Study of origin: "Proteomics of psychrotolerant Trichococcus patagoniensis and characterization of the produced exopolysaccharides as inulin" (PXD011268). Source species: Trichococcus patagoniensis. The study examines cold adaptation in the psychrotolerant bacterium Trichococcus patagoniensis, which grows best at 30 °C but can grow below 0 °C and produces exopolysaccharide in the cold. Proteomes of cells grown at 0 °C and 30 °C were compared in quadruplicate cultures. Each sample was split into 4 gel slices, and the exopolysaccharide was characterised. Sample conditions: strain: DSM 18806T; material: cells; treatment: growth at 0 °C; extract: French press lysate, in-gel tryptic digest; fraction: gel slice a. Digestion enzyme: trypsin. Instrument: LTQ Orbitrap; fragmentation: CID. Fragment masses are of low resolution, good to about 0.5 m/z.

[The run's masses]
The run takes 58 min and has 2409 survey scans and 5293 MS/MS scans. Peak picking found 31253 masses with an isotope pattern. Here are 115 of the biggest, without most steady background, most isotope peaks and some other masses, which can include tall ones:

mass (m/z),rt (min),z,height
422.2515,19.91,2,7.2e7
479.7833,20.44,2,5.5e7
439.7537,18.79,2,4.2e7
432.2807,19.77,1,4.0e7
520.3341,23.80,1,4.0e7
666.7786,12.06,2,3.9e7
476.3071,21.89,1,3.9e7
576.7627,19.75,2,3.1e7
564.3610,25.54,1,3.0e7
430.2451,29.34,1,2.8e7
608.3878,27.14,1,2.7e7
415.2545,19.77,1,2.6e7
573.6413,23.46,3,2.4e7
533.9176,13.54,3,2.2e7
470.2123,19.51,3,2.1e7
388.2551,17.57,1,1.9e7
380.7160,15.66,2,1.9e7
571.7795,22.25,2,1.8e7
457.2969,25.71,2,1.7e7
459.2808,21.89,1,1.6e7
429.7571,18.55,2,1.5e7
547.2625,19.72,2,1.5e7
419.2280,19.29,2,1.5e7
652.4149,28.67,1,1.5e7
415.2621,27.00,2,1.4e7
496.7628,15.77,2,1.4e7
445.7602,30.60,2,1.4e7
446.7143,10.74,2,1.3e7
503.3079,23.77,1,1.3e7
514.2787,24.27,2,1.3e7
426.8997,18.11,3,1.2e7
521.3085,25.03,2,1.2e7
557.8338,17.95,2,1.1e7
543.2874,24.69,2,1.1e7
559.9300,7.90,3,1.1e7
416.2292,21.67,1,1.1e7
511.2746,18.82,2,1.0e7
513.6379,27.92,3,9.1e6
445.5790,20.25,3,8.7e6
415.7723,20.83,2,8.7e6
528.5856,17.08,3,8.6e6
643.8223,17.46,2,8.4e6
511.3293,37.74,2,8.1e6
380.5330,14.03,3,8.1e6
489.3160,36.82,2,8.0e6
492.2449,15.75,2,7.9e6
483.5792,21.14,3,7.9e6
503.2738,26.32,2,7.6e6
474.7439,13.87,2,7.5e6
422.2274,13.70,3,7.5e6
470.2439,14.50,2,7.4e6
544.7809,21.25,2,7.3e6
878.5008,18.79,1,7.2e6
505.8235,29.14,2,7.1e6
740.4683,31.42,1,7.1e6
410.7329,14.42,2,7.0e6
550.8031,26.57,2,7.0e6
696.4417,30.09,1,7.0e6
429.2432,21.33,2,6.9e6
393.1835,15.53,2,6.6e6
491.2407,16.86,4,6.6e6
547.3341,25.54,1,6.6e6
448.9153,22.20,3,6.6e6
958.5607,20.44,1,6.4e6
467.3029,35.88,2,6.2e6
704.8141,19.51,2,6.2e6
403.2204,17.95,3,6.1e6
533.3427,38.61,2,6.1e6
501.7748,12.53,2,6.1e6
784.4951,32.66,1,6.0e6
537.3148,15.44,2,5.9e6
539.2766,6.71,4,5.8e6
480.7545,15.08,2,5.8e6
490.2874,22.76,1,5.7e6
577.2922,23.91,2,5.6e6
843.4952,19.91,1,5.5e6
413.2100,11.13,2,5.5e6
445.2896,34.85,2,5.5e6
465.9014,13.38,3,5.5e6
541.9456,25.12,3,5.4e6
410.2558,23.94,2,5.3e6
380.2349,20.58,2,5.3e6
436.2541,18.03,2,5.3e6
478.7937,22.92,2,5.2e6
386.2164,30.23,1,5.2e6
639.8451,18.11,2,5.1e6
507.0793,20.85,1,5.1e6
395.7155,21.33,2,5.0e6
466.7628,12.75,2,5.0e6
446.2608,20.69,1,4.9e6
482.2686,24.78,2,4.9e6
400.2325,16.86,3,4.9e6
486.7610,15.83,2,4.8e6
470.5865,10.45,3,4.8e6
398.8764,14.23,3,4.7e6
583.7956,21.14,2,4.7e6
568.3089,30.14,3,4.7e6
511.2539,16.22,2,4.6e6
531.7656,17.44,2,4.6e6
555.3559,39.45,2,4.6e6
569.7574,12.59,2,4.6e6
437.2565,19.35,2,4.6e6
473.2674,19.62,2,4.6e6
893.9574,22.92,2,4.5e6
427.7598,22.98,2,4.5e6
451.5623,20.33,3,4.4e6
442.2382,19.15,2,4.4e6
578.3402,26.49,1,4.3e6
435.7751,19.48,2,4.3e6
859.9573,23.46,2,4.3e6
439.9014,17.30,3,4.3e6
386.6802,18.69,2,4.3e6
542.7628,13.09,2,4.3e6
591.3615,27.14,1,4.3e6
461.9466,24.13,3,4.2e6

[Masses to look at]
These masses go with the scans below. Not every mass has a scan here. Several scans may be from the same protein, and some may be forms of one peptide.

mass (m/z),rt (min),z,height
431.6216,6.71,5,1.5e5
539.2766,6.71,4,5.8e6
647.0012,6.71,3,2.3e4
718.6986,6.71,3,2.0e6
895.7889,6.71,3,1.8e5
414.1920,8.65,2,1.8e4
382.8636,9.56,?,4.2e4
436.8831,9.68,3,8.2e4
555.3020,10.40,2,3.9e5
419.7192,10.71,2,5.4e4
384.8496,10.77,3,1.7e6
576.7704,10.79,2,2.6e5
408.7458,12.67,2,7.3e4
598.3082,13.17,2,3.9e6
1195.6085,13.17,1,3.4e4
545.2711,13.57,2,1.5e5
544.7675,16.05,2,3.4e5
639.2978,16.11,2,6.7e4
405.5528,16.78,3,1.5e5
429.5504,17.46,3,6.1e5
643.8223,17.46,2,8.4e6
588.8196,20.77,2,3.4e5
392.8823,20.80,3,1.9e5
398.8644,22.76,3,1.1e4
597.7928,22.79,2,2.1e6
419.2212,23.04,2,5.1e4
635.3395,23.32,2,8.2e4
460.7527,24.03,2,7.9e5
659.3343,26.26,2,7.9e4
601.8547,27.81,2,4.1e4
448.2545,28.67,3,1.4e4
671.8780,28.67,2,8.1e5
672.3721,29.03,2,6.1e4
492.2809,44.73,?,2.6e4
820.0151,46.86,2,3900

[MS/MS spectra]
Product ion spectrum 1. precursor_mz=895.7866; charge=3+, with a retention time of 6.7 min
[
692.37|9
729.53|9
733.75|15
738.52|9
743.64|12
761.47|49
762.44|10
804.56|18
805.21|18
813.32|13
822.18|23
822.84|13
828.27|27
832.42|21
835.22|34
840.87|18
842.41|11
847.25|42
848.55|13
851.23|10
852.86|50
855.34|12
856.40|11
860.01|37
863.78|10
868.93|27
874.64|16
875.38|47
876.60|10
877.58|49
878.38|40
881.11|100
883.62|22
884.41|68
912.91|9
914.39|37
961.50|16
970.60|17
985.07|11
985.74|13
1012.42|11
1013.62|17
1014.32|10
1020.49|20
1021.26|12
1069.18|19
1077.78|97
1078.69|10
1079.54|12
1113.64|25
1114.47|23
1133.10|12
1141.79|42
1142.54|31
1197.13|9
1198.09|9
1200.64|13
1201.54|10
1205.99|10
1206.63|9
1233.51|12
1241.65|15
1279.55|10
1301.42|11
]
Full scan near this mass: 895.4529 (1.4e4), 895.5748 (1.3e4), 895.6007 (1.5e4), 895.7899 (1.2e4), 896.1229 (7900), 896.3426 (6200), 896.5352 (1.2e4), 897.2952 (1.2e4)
Proposed peptide: TTAEKNTNRPAQATSQAGQNRPNTK selected as M+1
Reliability: 0.40
Next best: TTAEKN[Deamidated]TNRPAQATSQAGQNRPNTK (prob. 0.20); TTAEKNTN[Deamidated]RPAQATSQAGQNRPNTK (prob. 0.15); TTAEKNTNRPAQ[Deamidated]ATSQAGQNRPNTK (prob. 0.05); something unlisted (prob. 0.20)
Peak identities (best match): 692.37 -> b13^2, 729.53 -> y6, 761.47 -> y21^3, 835.22 -> y16^2, 912.91 -> y17^2, 914.39 -> y8, 1020.49 -> y19^2, 1077.78 -> y20^2, 1141.79 -> y21^2, 1200.64 -> y11, 1201.54 -> y11 M+1, 1241.65 -> y23^2

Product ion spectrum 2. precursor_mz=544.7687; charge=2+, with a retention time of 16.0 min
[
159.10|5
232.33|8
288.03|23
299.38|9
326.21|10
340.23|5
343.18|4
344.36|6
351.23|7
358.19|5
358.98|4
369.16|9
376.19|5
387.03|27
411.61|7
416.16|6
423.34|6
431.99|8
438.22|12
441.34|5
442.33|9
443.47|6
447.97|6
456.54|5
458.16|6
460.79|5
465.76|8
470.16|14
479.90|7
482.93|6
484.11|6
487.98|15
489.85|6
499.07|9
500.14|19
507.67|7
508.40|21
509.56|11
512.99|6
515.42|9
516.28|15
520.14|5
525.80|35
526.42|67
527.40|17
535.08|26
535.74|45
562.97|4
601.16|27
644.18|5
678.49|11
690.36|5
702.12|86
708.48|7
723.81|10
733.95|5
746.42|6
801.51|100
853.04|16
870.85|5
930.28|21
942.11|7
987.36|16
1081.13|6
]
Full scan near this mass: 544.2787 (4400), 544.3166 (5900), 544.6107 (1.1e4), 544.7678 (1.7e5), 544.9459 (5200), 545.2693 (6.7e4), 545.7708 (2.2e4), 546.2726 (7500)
Proposed peptide: TGEVTYGYAK
Reliability: 0.99
Next best: nothing close
Peak identities: 159.10 -> b2, 288.03 -> b3, 369.16 -> b4-H2O, 387.03 -> b4, 438.22 -> y4, 465.76 -> y8^2, 470.16 -> b5-H2O, 487.98 -> b5, 535.74 -> prec-H2O^2, 601.16 -> y5, 702.12 -> y6, 801.51 -> y7, 930.28 -> y8, 942.11 -> b9, 987.36 -> y9

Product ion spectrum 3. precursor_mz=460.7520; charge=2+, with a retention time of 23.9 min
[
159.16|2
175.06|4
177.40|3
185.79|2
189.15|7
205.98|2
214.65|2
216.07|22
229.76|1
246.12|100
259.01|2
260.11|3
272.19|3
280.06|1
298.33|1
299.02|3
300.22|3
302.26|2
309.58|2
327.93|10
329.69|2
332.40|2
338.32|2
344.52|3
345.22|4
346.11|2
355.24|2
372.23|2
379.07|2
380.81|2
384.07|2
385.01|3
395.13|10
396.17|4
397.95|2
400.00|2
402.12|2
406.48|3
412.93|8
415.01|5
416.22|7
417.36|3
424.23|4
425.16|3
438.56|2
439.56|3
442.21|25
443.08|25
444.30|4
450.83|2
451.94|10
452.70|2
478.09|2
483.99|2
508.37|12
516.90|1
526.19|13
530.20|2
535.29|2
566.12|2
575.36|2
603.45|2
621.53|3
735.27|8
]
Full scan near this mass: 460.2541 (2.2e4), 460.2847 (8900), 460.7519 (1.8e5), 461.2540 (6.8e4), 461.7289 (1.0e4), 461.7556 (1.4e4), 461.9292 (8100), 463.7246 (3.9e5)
Proposed peptide: GQNLLGYR
Reliability: 0.95
Next best: nothing close
Peak identities: 175.06 -> y1, 272.19 -> a3, 300.22 -> b3, 395.13 -> y3, 412.93 -> b4, 451.94 -> prec-H2O^2, 508.37 -> y4, 526.19 -> b5, 735.27 -> y6

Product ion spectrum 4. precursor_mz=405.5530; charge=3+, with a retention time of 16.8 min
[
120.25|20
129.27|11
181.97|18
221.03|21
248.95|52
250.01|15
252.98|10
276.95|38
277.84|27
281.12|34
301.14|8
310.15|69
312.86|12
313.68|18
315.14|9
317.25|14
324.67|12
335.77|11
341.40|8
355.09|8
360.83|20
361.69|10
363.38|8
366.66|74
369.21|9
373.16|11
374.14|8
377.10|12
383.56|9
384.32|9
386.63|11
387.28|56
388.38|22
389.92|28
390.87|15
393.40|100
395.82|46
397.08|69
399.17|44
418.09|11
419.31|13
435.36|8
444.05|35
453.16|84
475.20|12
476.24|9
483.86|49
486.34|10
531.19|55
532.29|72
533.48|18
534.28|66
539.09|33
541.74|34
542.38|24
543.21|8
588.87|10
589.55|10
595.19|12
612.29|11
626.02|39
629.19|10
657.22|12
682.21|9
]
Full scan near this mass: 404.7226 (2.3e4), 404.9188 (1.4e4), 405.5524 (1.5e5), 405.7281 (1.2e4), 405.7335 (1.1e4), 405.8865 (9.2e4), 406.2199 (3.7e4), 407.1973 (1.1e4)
Proposed peptide: FTKVISNDYK
Reliability: 0.99
Next best: nothing close
Peak identities: 221.03 -> a2, 248.95 -> b2, 310.15 -> y2, 313.68 -> y5^2, 377.10 -> b3, 395.82 -> b7^2, 453.16 -> b8^2, 483.86 -> y8^2, 534.28 -> y9^2, 539.09 -> y4, 626.02 -> y5

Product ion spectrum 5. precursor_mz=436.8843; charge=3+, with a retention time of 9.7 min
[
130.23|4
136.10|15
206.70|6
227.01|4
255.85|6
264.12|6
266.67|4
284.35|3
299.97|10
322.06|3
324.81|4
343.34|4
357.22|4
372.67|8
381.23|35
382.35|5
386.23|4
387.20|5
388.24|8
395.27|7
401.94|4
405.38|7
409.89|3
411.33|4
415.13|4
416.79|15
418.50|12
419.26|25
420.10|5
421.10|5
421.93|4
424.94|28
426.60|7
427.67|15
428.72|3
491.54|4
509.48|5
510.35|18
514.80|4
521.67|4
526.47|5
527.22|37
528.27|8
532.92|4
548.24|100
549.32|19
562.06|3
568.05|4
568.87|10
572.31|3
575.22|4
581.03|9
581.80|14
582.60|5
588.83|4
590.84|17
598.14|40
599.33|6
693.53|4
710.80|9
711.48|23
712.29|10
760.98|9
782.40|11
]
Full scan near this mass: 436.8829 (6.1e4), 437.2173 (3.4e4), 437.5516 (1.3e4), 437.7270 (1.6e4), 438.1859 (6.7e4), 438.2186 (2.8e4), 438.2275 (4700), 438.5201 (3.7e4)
Proposed peptide: RVYEYANEHK
Reliability: 0.99
Next best: nothing close
Peak identities: 136.10 -> imm Y, 299.97 -> y5^2, 381.23 -> y6^2, 419.26 -> b3, 420.10 -> b3 M+1, 527.22 -> y4, 528.27 -> y4 M+1, 548.24 -> b4, 549.32 -> b4 M+1, 581.80 -> b9^2, 598.14 -> y5, 599.33 -> y5 M+1, 711.48 -> b5, 712.29 -> b5 M+1, 782.40 -> b6

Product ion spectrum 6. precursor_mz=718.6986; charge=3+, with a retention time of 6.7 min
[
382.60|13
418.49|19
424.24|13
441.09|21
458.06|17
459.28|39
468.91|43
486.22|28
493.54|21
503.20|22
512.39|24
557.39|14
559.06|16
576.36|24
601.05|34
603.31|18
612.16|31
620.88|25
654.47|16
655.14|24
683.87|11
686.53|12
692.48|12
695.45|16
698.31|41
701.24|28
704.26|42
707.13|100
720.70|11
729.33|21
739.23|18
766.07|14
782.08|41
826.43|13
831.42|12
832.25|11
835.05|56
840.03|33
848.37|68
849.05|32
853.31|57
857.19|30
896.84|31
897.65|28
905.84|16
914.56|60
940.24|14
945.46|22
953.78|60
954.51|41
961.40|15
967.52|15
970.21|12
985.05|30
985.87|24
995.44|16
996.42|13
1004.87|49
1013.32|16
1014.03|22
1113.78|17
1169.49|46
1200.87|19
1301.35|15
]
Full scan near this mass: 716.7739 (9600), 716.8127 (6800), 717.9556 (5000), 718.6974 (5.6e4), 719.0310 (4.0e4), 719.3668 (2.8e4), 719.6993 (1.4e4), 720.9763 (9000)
Proposed peptide: NTNRPAQATSQAGQNRPNTK
Reliability: 0.99
Next best: nothing close
Peak identities: 441.09 -> y4-H2O, 459.28 -> y4, 486.22 -> b4, 512.39 -> b10-H2O^2, 557.39 -> y10^2, 576.36 -> b11-H2O^2, 601.05 -> y11^2, 620.88 -> b12^2, 729.33 -> y6, 782.08 -> b7, 835.05 -> y16^2, 848.37 -> b16^2, 853.31 -> b8, 857.19 -> y7, 896.84 -> b17^2, 914.56 -> y8, 953.78 -> b18^2, 967.52 -> y9-H2O, 970.21 -> y18^2, 995.44 -> b19-H2O^2, 1004.87 -> b19^2, 1169.49 -> b11

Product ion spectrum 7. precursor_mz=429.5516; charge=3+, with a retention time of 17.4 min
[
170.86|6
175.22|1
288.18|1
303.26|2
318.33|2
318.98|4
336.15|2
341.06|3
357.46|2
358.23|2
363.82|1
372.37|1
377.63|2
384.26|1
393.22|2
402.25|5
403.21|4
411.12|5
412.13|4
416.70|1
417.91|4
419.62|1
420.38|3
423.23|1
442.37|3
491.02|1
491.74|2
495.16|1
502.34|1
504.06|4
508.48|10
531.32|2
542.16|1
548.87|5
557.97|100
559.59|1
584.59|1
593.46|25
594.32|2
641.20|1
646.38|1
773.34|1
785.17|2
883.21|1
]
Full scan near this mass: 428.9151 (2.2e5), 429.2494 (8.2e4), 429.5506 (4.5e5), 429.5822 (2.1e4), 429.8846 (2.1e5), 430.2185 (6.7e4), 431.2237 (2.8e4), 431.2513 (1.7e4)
Proposed peptide: IQADNENVDIR
Reliability: 0.90
Next best: nothing close
Peak identities: 411.12 -> b4-NH3

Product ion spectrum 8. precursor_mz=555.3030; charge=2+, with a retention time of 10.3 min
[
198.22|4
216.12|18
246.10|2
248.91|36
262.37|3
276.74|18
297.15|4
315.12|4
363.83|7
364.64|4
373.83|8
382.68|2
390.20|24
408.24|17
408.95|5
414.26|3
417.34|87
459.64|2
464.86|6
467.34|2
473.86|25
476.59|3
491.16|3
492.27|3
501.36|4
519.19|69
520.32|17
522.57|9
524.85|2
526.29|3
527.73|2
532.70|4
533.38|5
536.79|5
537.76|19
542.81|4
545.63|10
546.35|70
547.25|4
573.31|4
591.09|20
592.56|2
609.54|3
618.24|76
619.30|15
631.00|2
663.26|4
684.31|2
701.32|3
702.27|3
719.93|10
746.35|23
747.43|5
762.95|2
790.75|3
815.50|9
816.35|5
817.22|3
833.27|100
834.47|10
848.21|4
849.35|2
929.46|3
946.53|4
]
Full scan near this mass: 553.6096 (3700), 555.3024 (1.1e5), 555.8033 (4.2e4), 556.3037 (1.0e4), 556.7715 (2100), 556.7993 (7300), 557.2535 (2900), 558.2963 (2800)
Proposed peptide: YPFRRQSR
Reliability: 0.98
Next best: nothing close
Peak identities: 390.20 -> y3 or b3-H2O, 408.24 -> b3, 473.86 -> y7^2, 929.46 -> y7-NH3, 946.53 -> y7

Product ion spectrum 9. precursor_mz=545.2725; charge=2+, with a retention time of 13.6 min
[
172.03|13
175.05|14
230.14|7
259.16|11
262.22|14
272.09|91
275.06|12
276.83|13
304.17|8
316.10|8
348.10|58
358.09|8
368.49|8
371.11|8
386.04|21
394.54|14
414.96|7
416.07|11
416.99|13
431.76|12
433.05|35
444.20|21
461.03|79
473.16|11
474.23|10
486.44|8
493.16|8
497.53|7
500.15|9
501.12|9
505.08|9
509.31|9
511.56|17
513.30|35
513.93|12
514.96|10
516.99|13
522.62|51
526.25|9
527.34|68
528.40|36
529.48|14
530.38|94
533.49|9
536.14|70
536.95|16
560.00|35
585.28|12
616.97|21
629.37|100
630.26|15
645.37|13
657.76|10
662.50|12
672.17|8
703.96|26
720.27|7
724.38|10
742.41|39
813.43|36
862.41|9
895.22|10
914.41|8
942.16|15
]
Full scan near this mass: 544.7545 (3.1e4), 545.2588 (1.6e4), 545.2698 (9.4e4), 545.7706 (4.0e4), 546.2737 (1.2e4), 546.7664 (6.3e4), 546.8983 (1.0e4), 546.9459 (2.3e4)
Proposed peptide: M[Oxidation]EAIVGSPNR
Reliability: 0.99
Next best: nothing close
Peak identities: 175.05 -> y1, 276.83 -> b2, 348.10 -> b3, 386.04 -> y3, 461.03 -> b4, 473.16 -> y4, 530.38 -> y5, 536.14 -> prec-H2O^2, 560.00 -> b5, 629.37 -> y6, 630.26 -> y6 M+1, 742.41 -> y7, 813.43 -> y8

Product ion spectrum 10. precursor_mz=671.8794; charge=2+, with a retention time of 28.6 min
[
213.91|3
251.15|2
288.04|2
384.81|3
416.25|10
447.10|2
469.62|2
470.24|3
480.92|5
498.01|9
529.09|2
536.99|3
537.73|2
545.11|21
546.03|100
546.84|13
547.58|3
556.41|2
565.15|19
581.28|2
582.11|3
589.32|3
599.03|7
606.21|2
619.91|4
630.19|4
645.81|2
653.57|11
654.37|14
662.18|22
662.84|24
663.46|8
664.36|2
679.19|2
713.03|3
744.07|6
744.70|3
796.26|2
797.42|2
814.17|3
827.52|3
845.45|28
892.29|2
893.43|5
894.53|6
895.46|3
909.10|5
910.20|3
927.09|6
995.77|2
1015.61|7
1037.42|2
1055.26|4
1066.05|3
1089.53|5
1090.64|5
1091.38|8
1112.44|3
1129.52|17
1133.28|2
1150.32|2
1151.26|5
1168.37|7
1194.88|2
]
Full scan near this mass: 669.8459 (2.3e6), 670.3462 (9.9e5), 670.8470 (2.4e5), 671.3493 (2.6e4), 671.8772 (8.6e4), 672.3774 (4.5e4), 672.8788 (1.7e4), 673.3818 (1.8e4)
Proposed peptide: NVNGITNTIQLR
Reliability: 0.99
Next best: nothing close
Peak identities: 213.91 -> b2, 288.04 -> y2, 384.81 -> b4, 416.25 -> y3, 480.92 -> b5-NH3, 498.01 -> b5, 529.09 -> y4, 565.15 -> y10^2, 582.11 -> b6-NH3, 599.03 -> b6, 630.19 -> y5, 662.84 -> prec-H2O^2, 713.03 -> b7, 744.07 -> y6, 796.26 -> b8-H2O, 814.17 -> b8, 845.45 -> y7, 909.10 -> b9-H2O, 927.09 -> b9, 1037.42 -> b10-H2O, 1055.26 -> b10, 1112.44 -> y10-NH3, 1129.52 -> y10, 1150.32 -> b11-H2O, 1151.26 -> b11-NH3, 1168.37 -> b11

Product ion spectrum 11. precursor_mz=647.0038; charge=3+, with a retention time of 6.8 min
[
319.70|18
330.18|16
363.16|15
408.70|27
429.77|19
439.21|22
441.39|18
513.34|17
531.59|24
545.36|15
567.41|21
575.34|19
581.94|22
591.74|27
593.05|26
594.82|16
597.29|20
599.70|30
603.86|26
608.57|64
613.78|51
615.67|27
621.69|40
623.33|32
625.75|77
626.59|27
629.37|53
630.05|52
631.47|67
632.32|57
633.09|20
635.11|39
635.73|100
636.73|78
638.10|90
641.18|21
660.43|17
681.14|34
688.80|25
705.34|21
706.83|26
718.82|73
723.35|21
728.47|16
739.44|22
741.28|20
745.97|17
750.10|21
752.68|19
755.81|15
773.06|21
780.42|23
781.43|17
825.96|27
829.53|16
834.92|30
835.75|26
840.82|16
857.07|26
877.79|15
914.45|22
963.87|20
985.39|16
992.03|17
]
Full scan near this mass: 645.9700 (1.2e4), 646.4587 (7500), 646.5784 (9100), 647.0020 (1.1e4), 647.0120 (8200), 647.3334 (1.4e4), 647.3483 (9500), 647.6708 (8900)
Compared with scan 6, the neutral mass is about 215.08 Da lighter. The two peak together, so the shorter may have broken off the longer in the ion source. The peaks in common include that scan's y8 and y16^2. Moved by the same mass, divided by the ion's charge: scan 6's b8 to 638.10 (b6 here), b12^2 to 513.34 (b10^2 here).
Proposed peptide: NRPAQATSQAGQNRPNTK
Reliability: 0.99
Next best: nothing close
Peak identities: 319.70 -> b6^2, 439.21 -> b4, 513.34 -> b10^2, 638.10 -> b6, 834.92 -> y16^2, 914.45 -> y8, 985.39 -> y9

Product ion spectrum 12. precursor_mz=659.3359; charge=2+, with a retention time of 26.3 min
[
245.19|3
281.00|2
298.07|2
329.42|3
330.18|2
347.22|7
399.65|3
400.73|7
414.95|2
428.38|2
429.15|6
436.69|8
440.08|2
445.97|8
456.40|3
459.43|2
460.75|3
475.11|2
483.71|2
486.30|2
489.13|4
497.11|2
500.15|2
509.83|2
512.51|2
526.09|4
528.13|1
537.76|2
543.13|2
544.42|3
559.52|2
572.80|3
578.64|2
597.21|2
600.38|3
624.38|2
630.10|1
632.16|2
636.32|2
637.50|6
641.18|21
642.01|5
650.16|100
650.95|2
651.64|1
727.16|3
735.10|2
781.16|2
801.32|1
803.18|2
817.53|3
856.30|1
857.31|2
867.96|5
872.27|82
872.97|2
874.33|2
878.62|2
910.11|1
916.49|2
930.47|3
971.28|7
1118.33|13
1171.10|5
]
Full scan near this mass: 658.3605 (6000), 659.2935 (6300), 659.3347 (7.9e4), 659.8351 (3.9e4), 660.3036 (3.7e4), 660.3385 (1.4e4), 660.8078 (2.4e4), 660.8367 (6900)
Proposed peptide: QAFVPQQEGWK
Reliability: 0.95
Next best: nothing close
Peak identities: 429.15 -> b4-NH3, 436.69 -> y7^2, 445.97 -> b4, 526.09 -> b5-NH3, 650.16 -> prec-H2O^2, 872.27 -> y7, 971.28 -> y8, 1118.33 -> y9

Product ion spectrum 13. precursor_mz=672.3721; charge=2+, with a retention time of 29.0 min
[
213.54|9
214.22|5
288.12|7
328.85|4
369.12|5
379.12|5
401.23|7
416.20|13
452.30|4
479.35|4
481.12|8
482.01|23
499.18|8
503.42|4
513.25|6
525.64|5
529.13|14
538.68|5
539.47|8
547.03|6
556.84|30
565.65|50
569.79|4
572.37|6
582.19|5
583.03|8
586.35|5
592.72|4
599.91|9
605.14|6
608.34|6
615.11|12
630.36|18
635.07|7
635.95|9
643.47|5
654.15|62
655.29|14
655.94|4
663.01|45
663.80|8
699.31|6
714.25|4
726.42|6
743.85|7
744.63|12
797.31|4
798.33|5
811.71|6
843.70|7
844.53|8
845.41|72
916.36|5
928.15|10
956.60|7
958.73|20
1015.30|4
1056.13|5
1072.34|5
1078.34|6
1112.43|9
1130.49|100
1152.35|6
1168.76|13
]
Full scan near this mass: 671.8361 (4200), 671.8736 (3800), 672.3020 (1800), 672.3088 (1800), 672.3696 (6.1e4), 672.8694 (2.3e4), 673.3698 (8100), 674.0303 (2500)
Against scan 10, the neutral mass is about 0.99 Da heavier. Recurring here: that scan's b2, y2, y3, y4, y5 and y7.
Proposed peptide: NVN[Deamidated]GITNTIQLR
Reliability: 0.98
Next best: nothing close
Peak identities: 214.22 -> b2, 288.12 -> y2, 369.12 -> b4-NH3, 416.20 -> y3, 481.12 -> b5-H2O, 482.01 -> b5-NH3, 499.18 -> b5, 529.13 -> y4, 556.84 -> y10-H2O^2, 565.65 -> y10^2, 582.19 -> b6-H2O, 583.03 -> b6-NH3, 615.11 -> y11^2, 630.36 -> y5, 663.01 -> prec-H2O^2, 714.25 -> b7, 726.42 -> y6-H2O, 744.63 -> y6, 797.31 -> b8-H2O, 798.33 -> b8-NH3, 845.41 -> y7, 958.73 -> y8, 1112.43 -> y10-H2O, 1130.49 -> y10

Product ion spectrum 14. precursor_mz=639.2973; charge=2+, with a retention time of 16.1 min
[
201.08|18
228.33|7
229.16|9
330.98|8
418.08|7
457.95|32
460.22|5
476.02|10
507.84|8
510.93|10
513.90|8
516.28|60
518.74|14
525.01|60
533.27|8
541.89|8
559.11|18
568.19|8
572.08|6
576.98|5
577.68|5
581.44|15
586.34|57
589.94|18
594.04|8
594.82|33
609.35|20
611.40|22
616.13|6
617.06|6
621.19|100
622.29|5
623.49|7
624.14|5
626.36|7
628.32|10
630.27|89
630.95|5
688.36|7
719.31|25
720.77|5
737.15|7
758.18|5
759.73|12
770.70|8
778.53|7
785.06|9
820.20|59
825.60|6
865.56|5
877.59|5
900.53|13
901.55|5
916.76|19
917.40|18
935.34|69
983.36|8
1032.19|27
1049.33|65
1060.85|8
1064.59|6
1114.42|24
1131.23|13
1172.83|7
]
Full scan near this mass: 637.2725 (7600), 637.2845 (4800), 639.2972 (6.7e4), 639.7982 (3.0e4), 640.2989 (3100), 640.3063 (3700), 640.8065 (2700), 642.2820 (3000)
Proposed peptide: DLNDTENDTIK
Reliability: 0.99
Next best: nothing close
Peak identities: 201.08 -> a2, 229.16 -> b2, 457.95 -> b4, 476.02 -> y4, 516.28 -> y9-H2O^2, 525.01 -> y9^2, 559.11 -> b5, 572.08 -> y5-H2O, 589.94 -> y5, 630.27 -> prec-H2O^2, 719.31 -> y6, 785.06 -> b7-NH3, 820.20 -> y7, 917.40 -> b8 or y8-H2O, 935.34 -> y8, 1032.19 -> y9-NH3, 1049.33 -> y9, 1114.42 -> b10-NH3, 1131.23 -> b10

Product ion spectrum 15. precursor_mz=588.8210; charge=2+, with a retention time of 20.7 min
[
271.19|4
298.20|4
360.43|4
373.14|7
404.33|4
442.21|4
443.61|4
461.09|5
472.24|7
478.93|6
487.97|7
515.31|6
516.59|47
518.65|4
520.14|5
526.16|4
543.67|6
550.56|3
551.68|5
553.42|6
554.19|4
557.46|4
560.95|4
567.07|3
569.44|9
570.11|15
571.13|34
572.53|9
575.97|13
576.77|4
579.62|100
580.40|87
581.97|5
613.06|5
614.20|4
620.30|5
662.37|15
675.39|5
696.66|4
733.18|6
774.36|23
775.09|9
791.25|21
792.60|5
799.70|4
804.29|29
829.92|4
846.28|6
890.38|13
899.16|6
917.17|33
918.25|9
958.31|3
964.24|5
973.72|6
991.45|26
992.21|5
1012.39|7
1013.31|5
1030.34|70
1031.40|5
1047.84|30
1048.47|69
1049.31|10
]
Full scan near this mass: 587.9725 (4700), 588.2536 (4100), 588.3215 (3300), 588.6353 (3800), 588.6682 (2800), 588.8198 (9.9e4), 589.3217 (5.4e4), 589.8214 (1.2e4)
Proposed peptide: KGTVEC[Carbamidomethyl]ELLK
Reliability: 0.99
Next best: nothing close
Peak identities: 373.14 -> y3, 515.31 -> b5, 579.62 -> prec-H2O^2, 662.37 -> y5, 675.39 -> b6, 774.36 -> y6-NH3, 791.25 -> y6, 804.29 -> b7, 890.38 -> y7, 917.17 -> b8, 918.25 -> b8 M+1, 991.45 -> y8, 1012.39 -> b9-H2O, 1030.34 -> b9, 1048.47 -> y9, 1049.31 -> y9 M+1

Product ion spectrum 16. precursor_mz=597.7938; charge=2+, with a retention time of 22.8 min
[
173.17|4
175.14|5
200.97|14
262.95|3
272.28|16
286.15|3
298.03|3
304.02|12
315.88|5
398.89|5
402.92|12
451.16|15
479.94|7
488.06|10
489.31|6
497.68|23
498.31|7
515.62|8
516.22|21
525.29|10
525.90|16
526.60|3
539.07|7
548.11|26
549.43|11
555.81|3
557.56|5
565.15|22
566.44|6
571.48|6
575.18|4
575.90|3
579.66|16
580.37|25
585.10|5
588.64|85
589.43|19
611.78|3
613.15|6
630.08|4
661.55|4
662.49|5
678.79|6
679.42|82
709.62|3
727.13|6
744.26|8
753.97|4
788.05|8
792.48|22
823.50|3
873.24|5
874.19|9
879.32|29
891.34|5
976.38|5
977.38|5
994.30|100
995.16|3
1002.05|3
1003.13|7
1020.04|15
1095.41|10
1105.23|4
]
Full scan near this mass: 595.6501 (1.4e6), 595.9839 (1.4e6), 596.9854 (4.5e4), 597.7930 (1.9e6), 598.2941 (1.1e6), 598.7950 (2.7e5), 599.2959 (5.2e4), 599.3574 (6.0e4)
Proposed peptide: VTDSLNNFER
Reliability: 0.99
Next best: nothing close
Peak identities: 173.17 -> a2, 175.14 -> y1, 200.97 -> b2, 298.03 -> b3-H2O, 304.02 -> y2, 402.92 -> b4, 451.16 -> y3, 497.68 -> y8^2, 516.22 -> b5, 548.11 -> y4-NH3 or y9^2, 565.15 -> y4, 588.64 -> prec-H2O^2, 613.15 -> b6-NH3, 630.08 -> b6, 679.42 -> y5, 727.13 -> b7-NH3, 744.26 -> b7, 792.48 -> y6, 873.24 -> b8-H2O, 874.19 -> b8-NH3, 879.32 -> y7, 891.34 -> b8, 976.38 -> y8-H2O, 977.38 -> y8-NH3, 994.30 -> y8, 995.16 -> y8 M+1, 1095.41 -> y9

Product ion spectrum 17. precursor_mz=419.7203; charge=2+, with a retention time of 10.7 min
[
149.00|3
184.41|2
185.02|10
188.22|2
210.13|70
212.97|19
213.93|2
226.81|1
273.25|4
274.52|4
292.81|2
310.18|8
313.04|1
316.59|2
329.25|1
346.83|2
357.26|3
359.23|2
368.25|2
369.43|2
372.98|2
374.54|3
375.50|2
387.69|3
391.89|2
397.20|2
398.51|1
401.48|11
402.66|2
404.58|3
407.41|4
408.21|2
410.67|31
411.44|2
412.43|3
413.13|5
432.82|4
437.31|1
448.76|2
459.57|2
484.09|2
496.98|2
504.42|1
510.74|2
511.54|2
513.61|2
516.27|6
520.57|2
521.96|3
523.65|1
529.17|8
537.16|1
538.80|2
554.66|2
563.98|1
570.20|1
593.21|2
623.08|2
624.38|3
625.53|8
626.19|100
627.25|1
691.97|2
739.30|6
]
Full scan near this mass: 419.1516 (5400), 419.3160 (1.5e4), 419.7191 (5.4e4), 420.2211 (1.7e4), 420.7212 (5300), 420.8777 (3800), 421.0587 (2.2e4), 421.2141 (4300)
Proposed peptide: VISNDYK
Reliability: 0.95
Next best: nothing close
Peak identities: 185.02 -> a2, 212.97 -> b2, 310.18 -> y2, 397.20 -> b4-NH3, 410.67 -> prec-H2O^2, 529.17 -> b5, 626.19 -> y5, 627.25 -> y5 M+1, 739.30 -> y6

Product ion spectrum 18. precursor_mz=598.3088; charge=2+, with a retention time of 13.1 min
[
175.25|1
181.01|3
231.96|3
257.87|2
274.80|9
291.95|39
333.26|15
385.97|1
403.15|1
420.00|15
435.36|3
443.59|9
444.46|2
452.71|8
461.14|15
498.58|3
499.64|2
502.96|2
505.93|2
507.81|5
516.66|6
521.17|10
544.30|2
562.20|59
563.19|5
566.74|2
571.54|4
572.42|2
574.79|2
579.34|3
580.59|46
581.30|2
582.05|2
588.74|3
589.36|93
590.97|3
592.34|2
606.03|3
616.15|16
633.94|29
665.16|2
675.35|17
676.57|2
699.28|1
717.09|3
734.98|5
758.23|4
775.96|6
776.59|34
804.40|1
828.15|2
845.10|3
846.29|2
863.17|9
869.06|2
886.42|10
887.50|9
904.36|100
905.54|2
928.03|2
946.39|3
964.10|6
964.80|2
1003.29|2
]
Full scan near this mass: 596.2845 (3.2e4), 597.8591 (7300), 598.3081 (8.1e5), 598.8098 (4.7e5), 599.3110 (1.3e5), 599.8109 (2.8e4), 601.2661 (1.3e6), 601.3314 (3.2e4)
Proposed peptide: YQQTLTQTGR
Reliability: 0.99
Next best: nothing close
Peak identities: 231.96 -> y2, 274.80 -> b2-NH3, 291.95 -> b2, 333.26 -> y3, 420.00 -> b3, 443.59 -> y8-H2O^2, 452.71 -> y8^2, 461.14 -> y4, 502.96 -> b4-H2O, 516.66 -> y9^2, 521.17 -> b4, 562.20 -> y5, 563.19 -> y5 M+1, 589.36 -> prec-H2O^2, 616.15 -> b5-H2O, 633.94 -> b5, 675.35 -> y6, 717.09 -> b6-H2O, 758.23 -> y7-H2O, 776.59 -> y7, 863.17 -> b7, 886.42 -> y8-H2O, 904.36 -> y8, 905.54 -> y8 M+1, 946.39 -> b8-H2O

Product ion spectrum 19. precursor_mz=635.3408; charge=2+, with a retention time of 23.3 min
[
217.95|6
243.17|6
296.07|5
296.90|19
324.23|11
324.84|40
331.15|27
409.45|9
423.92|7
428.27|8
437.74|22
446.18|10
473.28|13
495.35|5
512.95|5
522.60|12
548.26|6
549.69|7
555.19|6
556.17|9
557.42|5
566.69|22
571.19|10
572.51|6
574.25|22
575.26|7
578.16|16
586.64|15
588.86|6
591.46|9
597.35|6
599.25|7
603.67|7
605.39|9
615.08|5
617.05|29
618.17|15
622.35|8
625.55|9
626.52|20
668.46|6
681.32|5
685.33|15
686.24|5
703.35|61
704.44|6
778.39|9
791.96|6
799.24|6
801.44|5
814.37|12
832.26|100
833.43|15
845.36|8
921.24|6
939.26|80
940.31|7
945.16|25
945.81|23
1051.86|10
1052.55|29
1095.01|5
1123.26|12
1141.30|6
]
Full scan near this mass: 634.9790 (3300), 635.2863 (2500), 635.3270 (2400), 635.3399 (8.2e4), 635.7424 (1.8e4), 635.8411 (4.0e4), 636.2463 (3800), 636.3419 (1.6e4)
Proposed peptide: [Gln->pyro-Glu]-QNVLEEKDIAK
Reliability: 0.99
Next best: nothing close
Peak identities: 217.95 -> y2, 296.90 -> a3, 324.84 -> b3, 331.15 -> y3, 446.18 -> y4, 473.28 -> y8^2, 522.60 -> y9^2, 556.17 -> y5-H2O, 574.25 -> y5, 575.26 -> y5 M+1, 626.52 -> prec-H2O^2, 685.33 -> y6-H2O, 703.35 -> y6, 704.44 -> y6 M+1, 814.37 -> y7-H2O, 832.26 -> y7, 833.43 -> y7 M+1, 921.24 -> b8-H2O, 939.26 -> b8, 940.31 -> b8 M+1, 945.16 -> y8, 1052.55 -> b9, 1123.26 -> b10

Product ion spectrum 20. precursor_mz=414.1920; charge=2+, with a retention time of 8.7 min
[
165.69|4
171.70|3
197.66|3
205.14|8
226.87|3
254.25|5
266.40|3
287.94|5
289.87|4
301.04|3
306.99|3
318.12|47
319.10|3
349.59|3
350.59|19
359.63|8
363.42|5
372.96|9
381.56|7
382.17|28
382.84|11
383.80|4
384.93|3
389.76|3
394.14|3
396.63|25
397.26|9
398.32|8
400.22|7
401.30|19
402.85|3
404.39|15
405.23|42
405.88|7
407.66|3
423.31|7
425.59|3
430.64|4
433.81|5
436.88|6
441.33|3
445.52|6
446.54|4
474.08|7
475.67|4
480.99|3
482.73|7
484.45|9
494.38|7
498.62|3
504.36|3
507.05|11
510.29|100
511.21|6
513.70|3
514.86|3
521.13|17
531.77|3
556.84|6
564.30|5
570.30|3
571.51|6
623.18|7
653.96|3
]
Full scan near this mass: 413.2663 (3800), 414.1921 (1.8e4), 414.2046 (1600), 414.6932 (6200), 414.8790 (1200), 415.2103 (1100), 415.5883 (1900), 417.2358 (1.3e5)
Proposed peptide: M[Oxidation]GISTM[Oxidation]R
Reliability: 0.70
Next best: something unlisted (prob. 0.30)
Peak identities: 205.14 -> b2, 318.12 -> b3, 423.31 -> y3, 510.29 -> y4, 511.21 -> y4 M+1

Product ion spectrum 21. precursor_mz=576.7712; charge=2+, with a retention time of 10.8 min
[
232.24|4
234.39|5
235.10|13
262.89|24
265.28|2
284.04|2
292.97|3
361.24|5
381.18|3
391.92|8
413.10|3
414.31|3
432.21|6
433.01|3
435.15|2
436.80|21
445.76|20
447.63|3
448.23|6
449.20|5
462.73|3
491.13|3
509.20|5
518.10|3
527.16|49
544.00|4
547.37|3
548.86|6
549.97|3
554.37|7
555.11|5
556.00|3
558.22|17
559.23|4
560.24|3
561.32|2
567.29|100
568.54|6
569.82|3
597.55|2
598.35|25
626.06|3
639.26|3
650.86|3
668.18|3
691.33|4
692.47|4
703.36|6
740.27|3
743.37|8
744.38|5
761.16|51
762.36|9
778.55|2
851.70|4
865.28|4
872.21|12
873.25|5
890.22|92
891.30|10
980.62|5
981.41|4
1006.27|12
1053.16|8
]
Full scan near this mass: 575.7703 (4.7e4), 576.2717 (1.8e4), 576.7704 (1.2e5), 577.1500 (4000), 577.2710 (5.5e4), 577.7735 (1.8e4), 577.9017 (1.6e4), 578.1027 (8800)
Relative to scan 5, this peptide measures about 156.10 Da lighter. The peaks in common include that scan's y4 and y5. Shifted by that mass: scan 5's b3 to 262.89 (b2 here), b4 to 391.92 (b3 here), b5 to 555.11 (b4 here), b6 to 626.06 (b5 here).
Proposed peptide: VYEYANEHK
Reliability: 0.99
Next best: nothing close
Peak identities: 235.10 -> a2, 262.89 -> b2, 284.04 -> y2, 391.92 -> b3, 413.10 -> y3, 436.80 -> y7-H2O^2, 445.76 -> y7^2, 527.16 -> y4, 555.11 -> b4, 567.29 -> prec-H2O^2, 598.35 -> y5, 626.06 -> b5, 740.27 -> b6, 761.16 -> y6, 762.36 -> y6 M+1, 872.21 -> y7-H2O, 890.22 -> y7, 891.30 -> y7 M+1, 1006.27 -> b8, 1053.16 -> y8

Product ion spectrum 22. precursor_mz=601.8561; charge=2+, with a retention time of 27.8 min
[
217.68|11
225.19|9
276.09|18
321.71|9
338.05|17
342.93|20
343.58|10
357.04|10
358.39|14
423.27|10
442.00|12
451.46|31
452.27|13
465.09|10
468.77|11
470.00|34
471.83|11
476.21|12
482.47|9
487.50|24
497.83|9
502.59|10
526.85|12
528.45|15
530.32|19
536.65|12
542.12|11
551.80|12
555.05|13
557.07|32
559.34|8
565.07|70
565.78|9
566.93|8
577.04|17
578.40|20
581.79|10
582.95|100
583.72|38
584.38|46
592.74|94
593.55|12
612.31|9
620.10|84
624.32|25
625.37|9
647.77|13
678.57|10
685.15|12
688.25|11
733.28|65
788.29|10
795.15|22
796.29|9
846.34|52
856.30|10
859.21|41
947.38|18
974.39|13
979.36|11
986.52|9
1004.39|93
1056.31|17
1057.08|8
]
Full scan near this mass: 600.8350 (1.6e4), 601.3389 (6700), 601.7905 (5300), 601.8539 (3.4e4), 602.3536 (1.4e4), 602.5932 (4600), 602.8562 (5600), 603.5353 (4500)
Proposed peptide: VVGTIIGSEISK
Reliability: 0.99
Next best: nothing close
Peak identities: 357.04 -> b4, 470.00 -> b5, 476.21 -> y4, 502.59 -> y10^2, 592.74 -> prec-H2O^2, 620.10 -> y6, 733.28 -> y7, 846.34 -> y8, 856.30 -> b9, 947.38 -> y9, 1004.39 -> y10, 1056.31 -> b11

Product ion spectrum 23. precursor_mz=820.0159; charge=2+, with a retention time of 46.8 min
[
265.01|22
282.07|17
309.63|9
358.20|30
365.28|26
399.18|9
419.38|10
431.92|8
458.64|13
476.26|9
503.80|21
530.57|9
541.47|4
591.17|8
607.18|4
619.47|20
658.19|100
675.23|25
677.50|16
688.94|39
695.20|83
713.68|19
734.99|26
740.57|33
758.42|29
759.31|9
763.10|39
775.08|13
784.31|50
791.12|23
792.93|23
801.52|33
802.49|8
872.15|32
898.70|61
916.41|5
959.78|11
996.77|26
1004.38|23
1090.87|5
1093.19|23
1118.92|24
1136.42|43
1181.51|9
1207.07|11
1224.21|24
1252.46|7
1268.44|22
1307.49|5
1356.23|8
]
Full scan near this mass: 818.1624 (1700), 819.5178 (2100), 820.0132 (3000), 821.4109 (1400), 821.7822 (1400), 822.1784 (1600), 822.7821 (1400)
Proposed peptide: no reliable match

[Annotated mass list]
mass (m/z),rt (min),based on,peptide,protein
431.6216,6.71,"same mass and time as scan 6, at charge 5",NTNRPAQATSQAGQNRPNTK,infB
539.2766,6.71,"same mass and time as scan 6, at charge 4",NTNRPAQATSQAGQNRPNTK,infB
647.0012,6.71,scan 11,NRPAQATSQAGQNRPNTK,infB
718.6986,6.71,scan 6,NTNRPAQATSQAGQNRPNTK,infB
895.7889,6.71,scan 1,TTAEKNTNRPAQATSQAGQNRPNTK selected as M+1 (only a guess),"infB, if the peptide is right"
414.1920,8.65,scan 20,M[Oxidation]GISTM[Oxidation]R (uncertain),"Glutamate synthase (NADH) large subunit (A0A2T5IMV9), if the peptide is right"
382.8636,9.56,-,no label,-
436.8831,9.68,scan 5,RVYEYANEHK,infB
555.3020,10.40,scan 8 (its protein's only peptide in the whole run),YPFRRQSR,Uncharacterized protein (A0A2T5IQ11) (rests on one peptide)
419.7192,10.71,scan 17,VISNDYK,Glutamate synthase (NADH) large subunit (A0A2T5IMV9)
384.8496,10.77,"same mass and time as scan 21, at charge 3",VYEYANEHK,infB
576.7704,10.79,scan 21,VYEYANEHK,infB
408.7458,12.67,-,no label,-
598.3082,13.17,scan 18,YQQTLTQTGR,polA
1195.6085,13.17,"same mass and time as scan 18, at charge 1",YQQTLTQTGR,polA
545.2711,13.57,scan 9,M[Oxidation]EAIVGSPNR,Type I restriction enzyme endonuclease subunit (A0A2T5IL25)
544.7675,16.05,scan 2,TGEVTYGYAK,Type I restriction enzyme endonuclease subunit (A0A2T5IL25)
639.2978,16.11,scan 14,DLNDTENDTIK,Glutamate synthase (NADH) large subunit (A0A2T5IMV9)
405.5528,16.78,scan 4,FTKVISNDYK,Glutamate synthase (NADH) large subunit (A0A2T5IMV9)
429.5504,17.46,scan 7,IQADNENVDIR,infB
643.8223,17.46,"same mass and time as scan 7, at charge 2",IQADNENVDIR,infB
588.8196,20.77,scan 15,KGTVEC[Carbamidomethyl]ELLK,site-specific DNA-methyltransferase (adenine-specific) (A0A2T5IJE4)
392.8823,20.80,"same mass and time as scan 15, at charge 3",KGTVEC[Carbamidomethyl]ELLK,site-specific DNA-methyltransferase (adenine-specific) (A0A2T5IJE4)
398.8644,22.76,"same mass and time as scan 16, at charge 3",VTDSLNNFER,site-specific DNA-methyltransferase (adenine-specific) (A0A2T5IJE4)
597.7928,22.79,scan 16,VTDSLNNFER,site-specific DNA-methyltransferase (adenine-specific) (A0A2T5IJE4)
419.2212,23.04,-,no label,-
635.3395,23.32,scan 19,[Gln->pyro-Glu]-QNVLEEKDIAK,site-specific DNA-methyltransferase (adenine-specific) (A0A2T5IJE4)
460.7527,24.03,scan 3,GQNLLGYR,-
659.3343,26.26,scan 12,QAFVPQQEGWK,polA
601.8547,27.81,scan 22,VVGTIIGSEISK,Glutamate synthase (NADH) large subunit (A0A2T5IMV9)
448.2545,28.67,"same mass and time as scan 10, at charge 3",NVNGITNTIQLR,site-specific DNA-methyltransferase (adenine-specific) (A0A2T5IJE4)
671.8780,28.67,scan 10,NVNGITNTIQLR,site-specific DNA-methyltransferase (adenine-specific) (A0A2T5IJE4)
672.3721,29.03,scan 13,NVN[Deamidated]GITNTIQLR,site-specific DNA-methyltransferase (adenine-specific) (A0A2T5IJE4)
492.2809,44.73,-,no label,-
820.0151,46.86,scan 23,no label,-

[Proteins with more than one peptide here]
- Scans 2 and 9: 2 peptides of Type I restriction enzyme endonuclease subunit (C8U37_10870, A0A2T5IL25). These scans cover residues 453-462 and 558-567 of its 1082 residues.
- Scans 4, 14, 17 and 22: 4 peptides of Glutamate synthase (NADH) large subunit (C8U37_10539, A0A2T5IMV9). These scans cover residues 1272-1283, 1443-1453 and 1482-1491 of its 1525 residues. Scan 20 may belong here too.
- Scans 5, 6, 7, 11 and 21: 5 peptides of Translation initiation factor IF-2 (infB, A0A2T5IKA0). These scans cover residues 5-14, 128-147 and 686-696 of its 817 residues. Scan 1 may belong here too.
- Scans 10, 13, 15, 16 and 19: 4 peptides of site-specific DNA-methyltransferase (adenine-specific) (C8U37_11131, A0A2T5IJE4). These scans cover residues 112-121, 437-447, 576-587 and 744-753 of its 858 residues.
- Scans 12 and 18: 2 peptides of DNA polymerase I (polA, A0A2T5IQV1). These scans cover residues 612-621 and 644-654 of its 883 residues.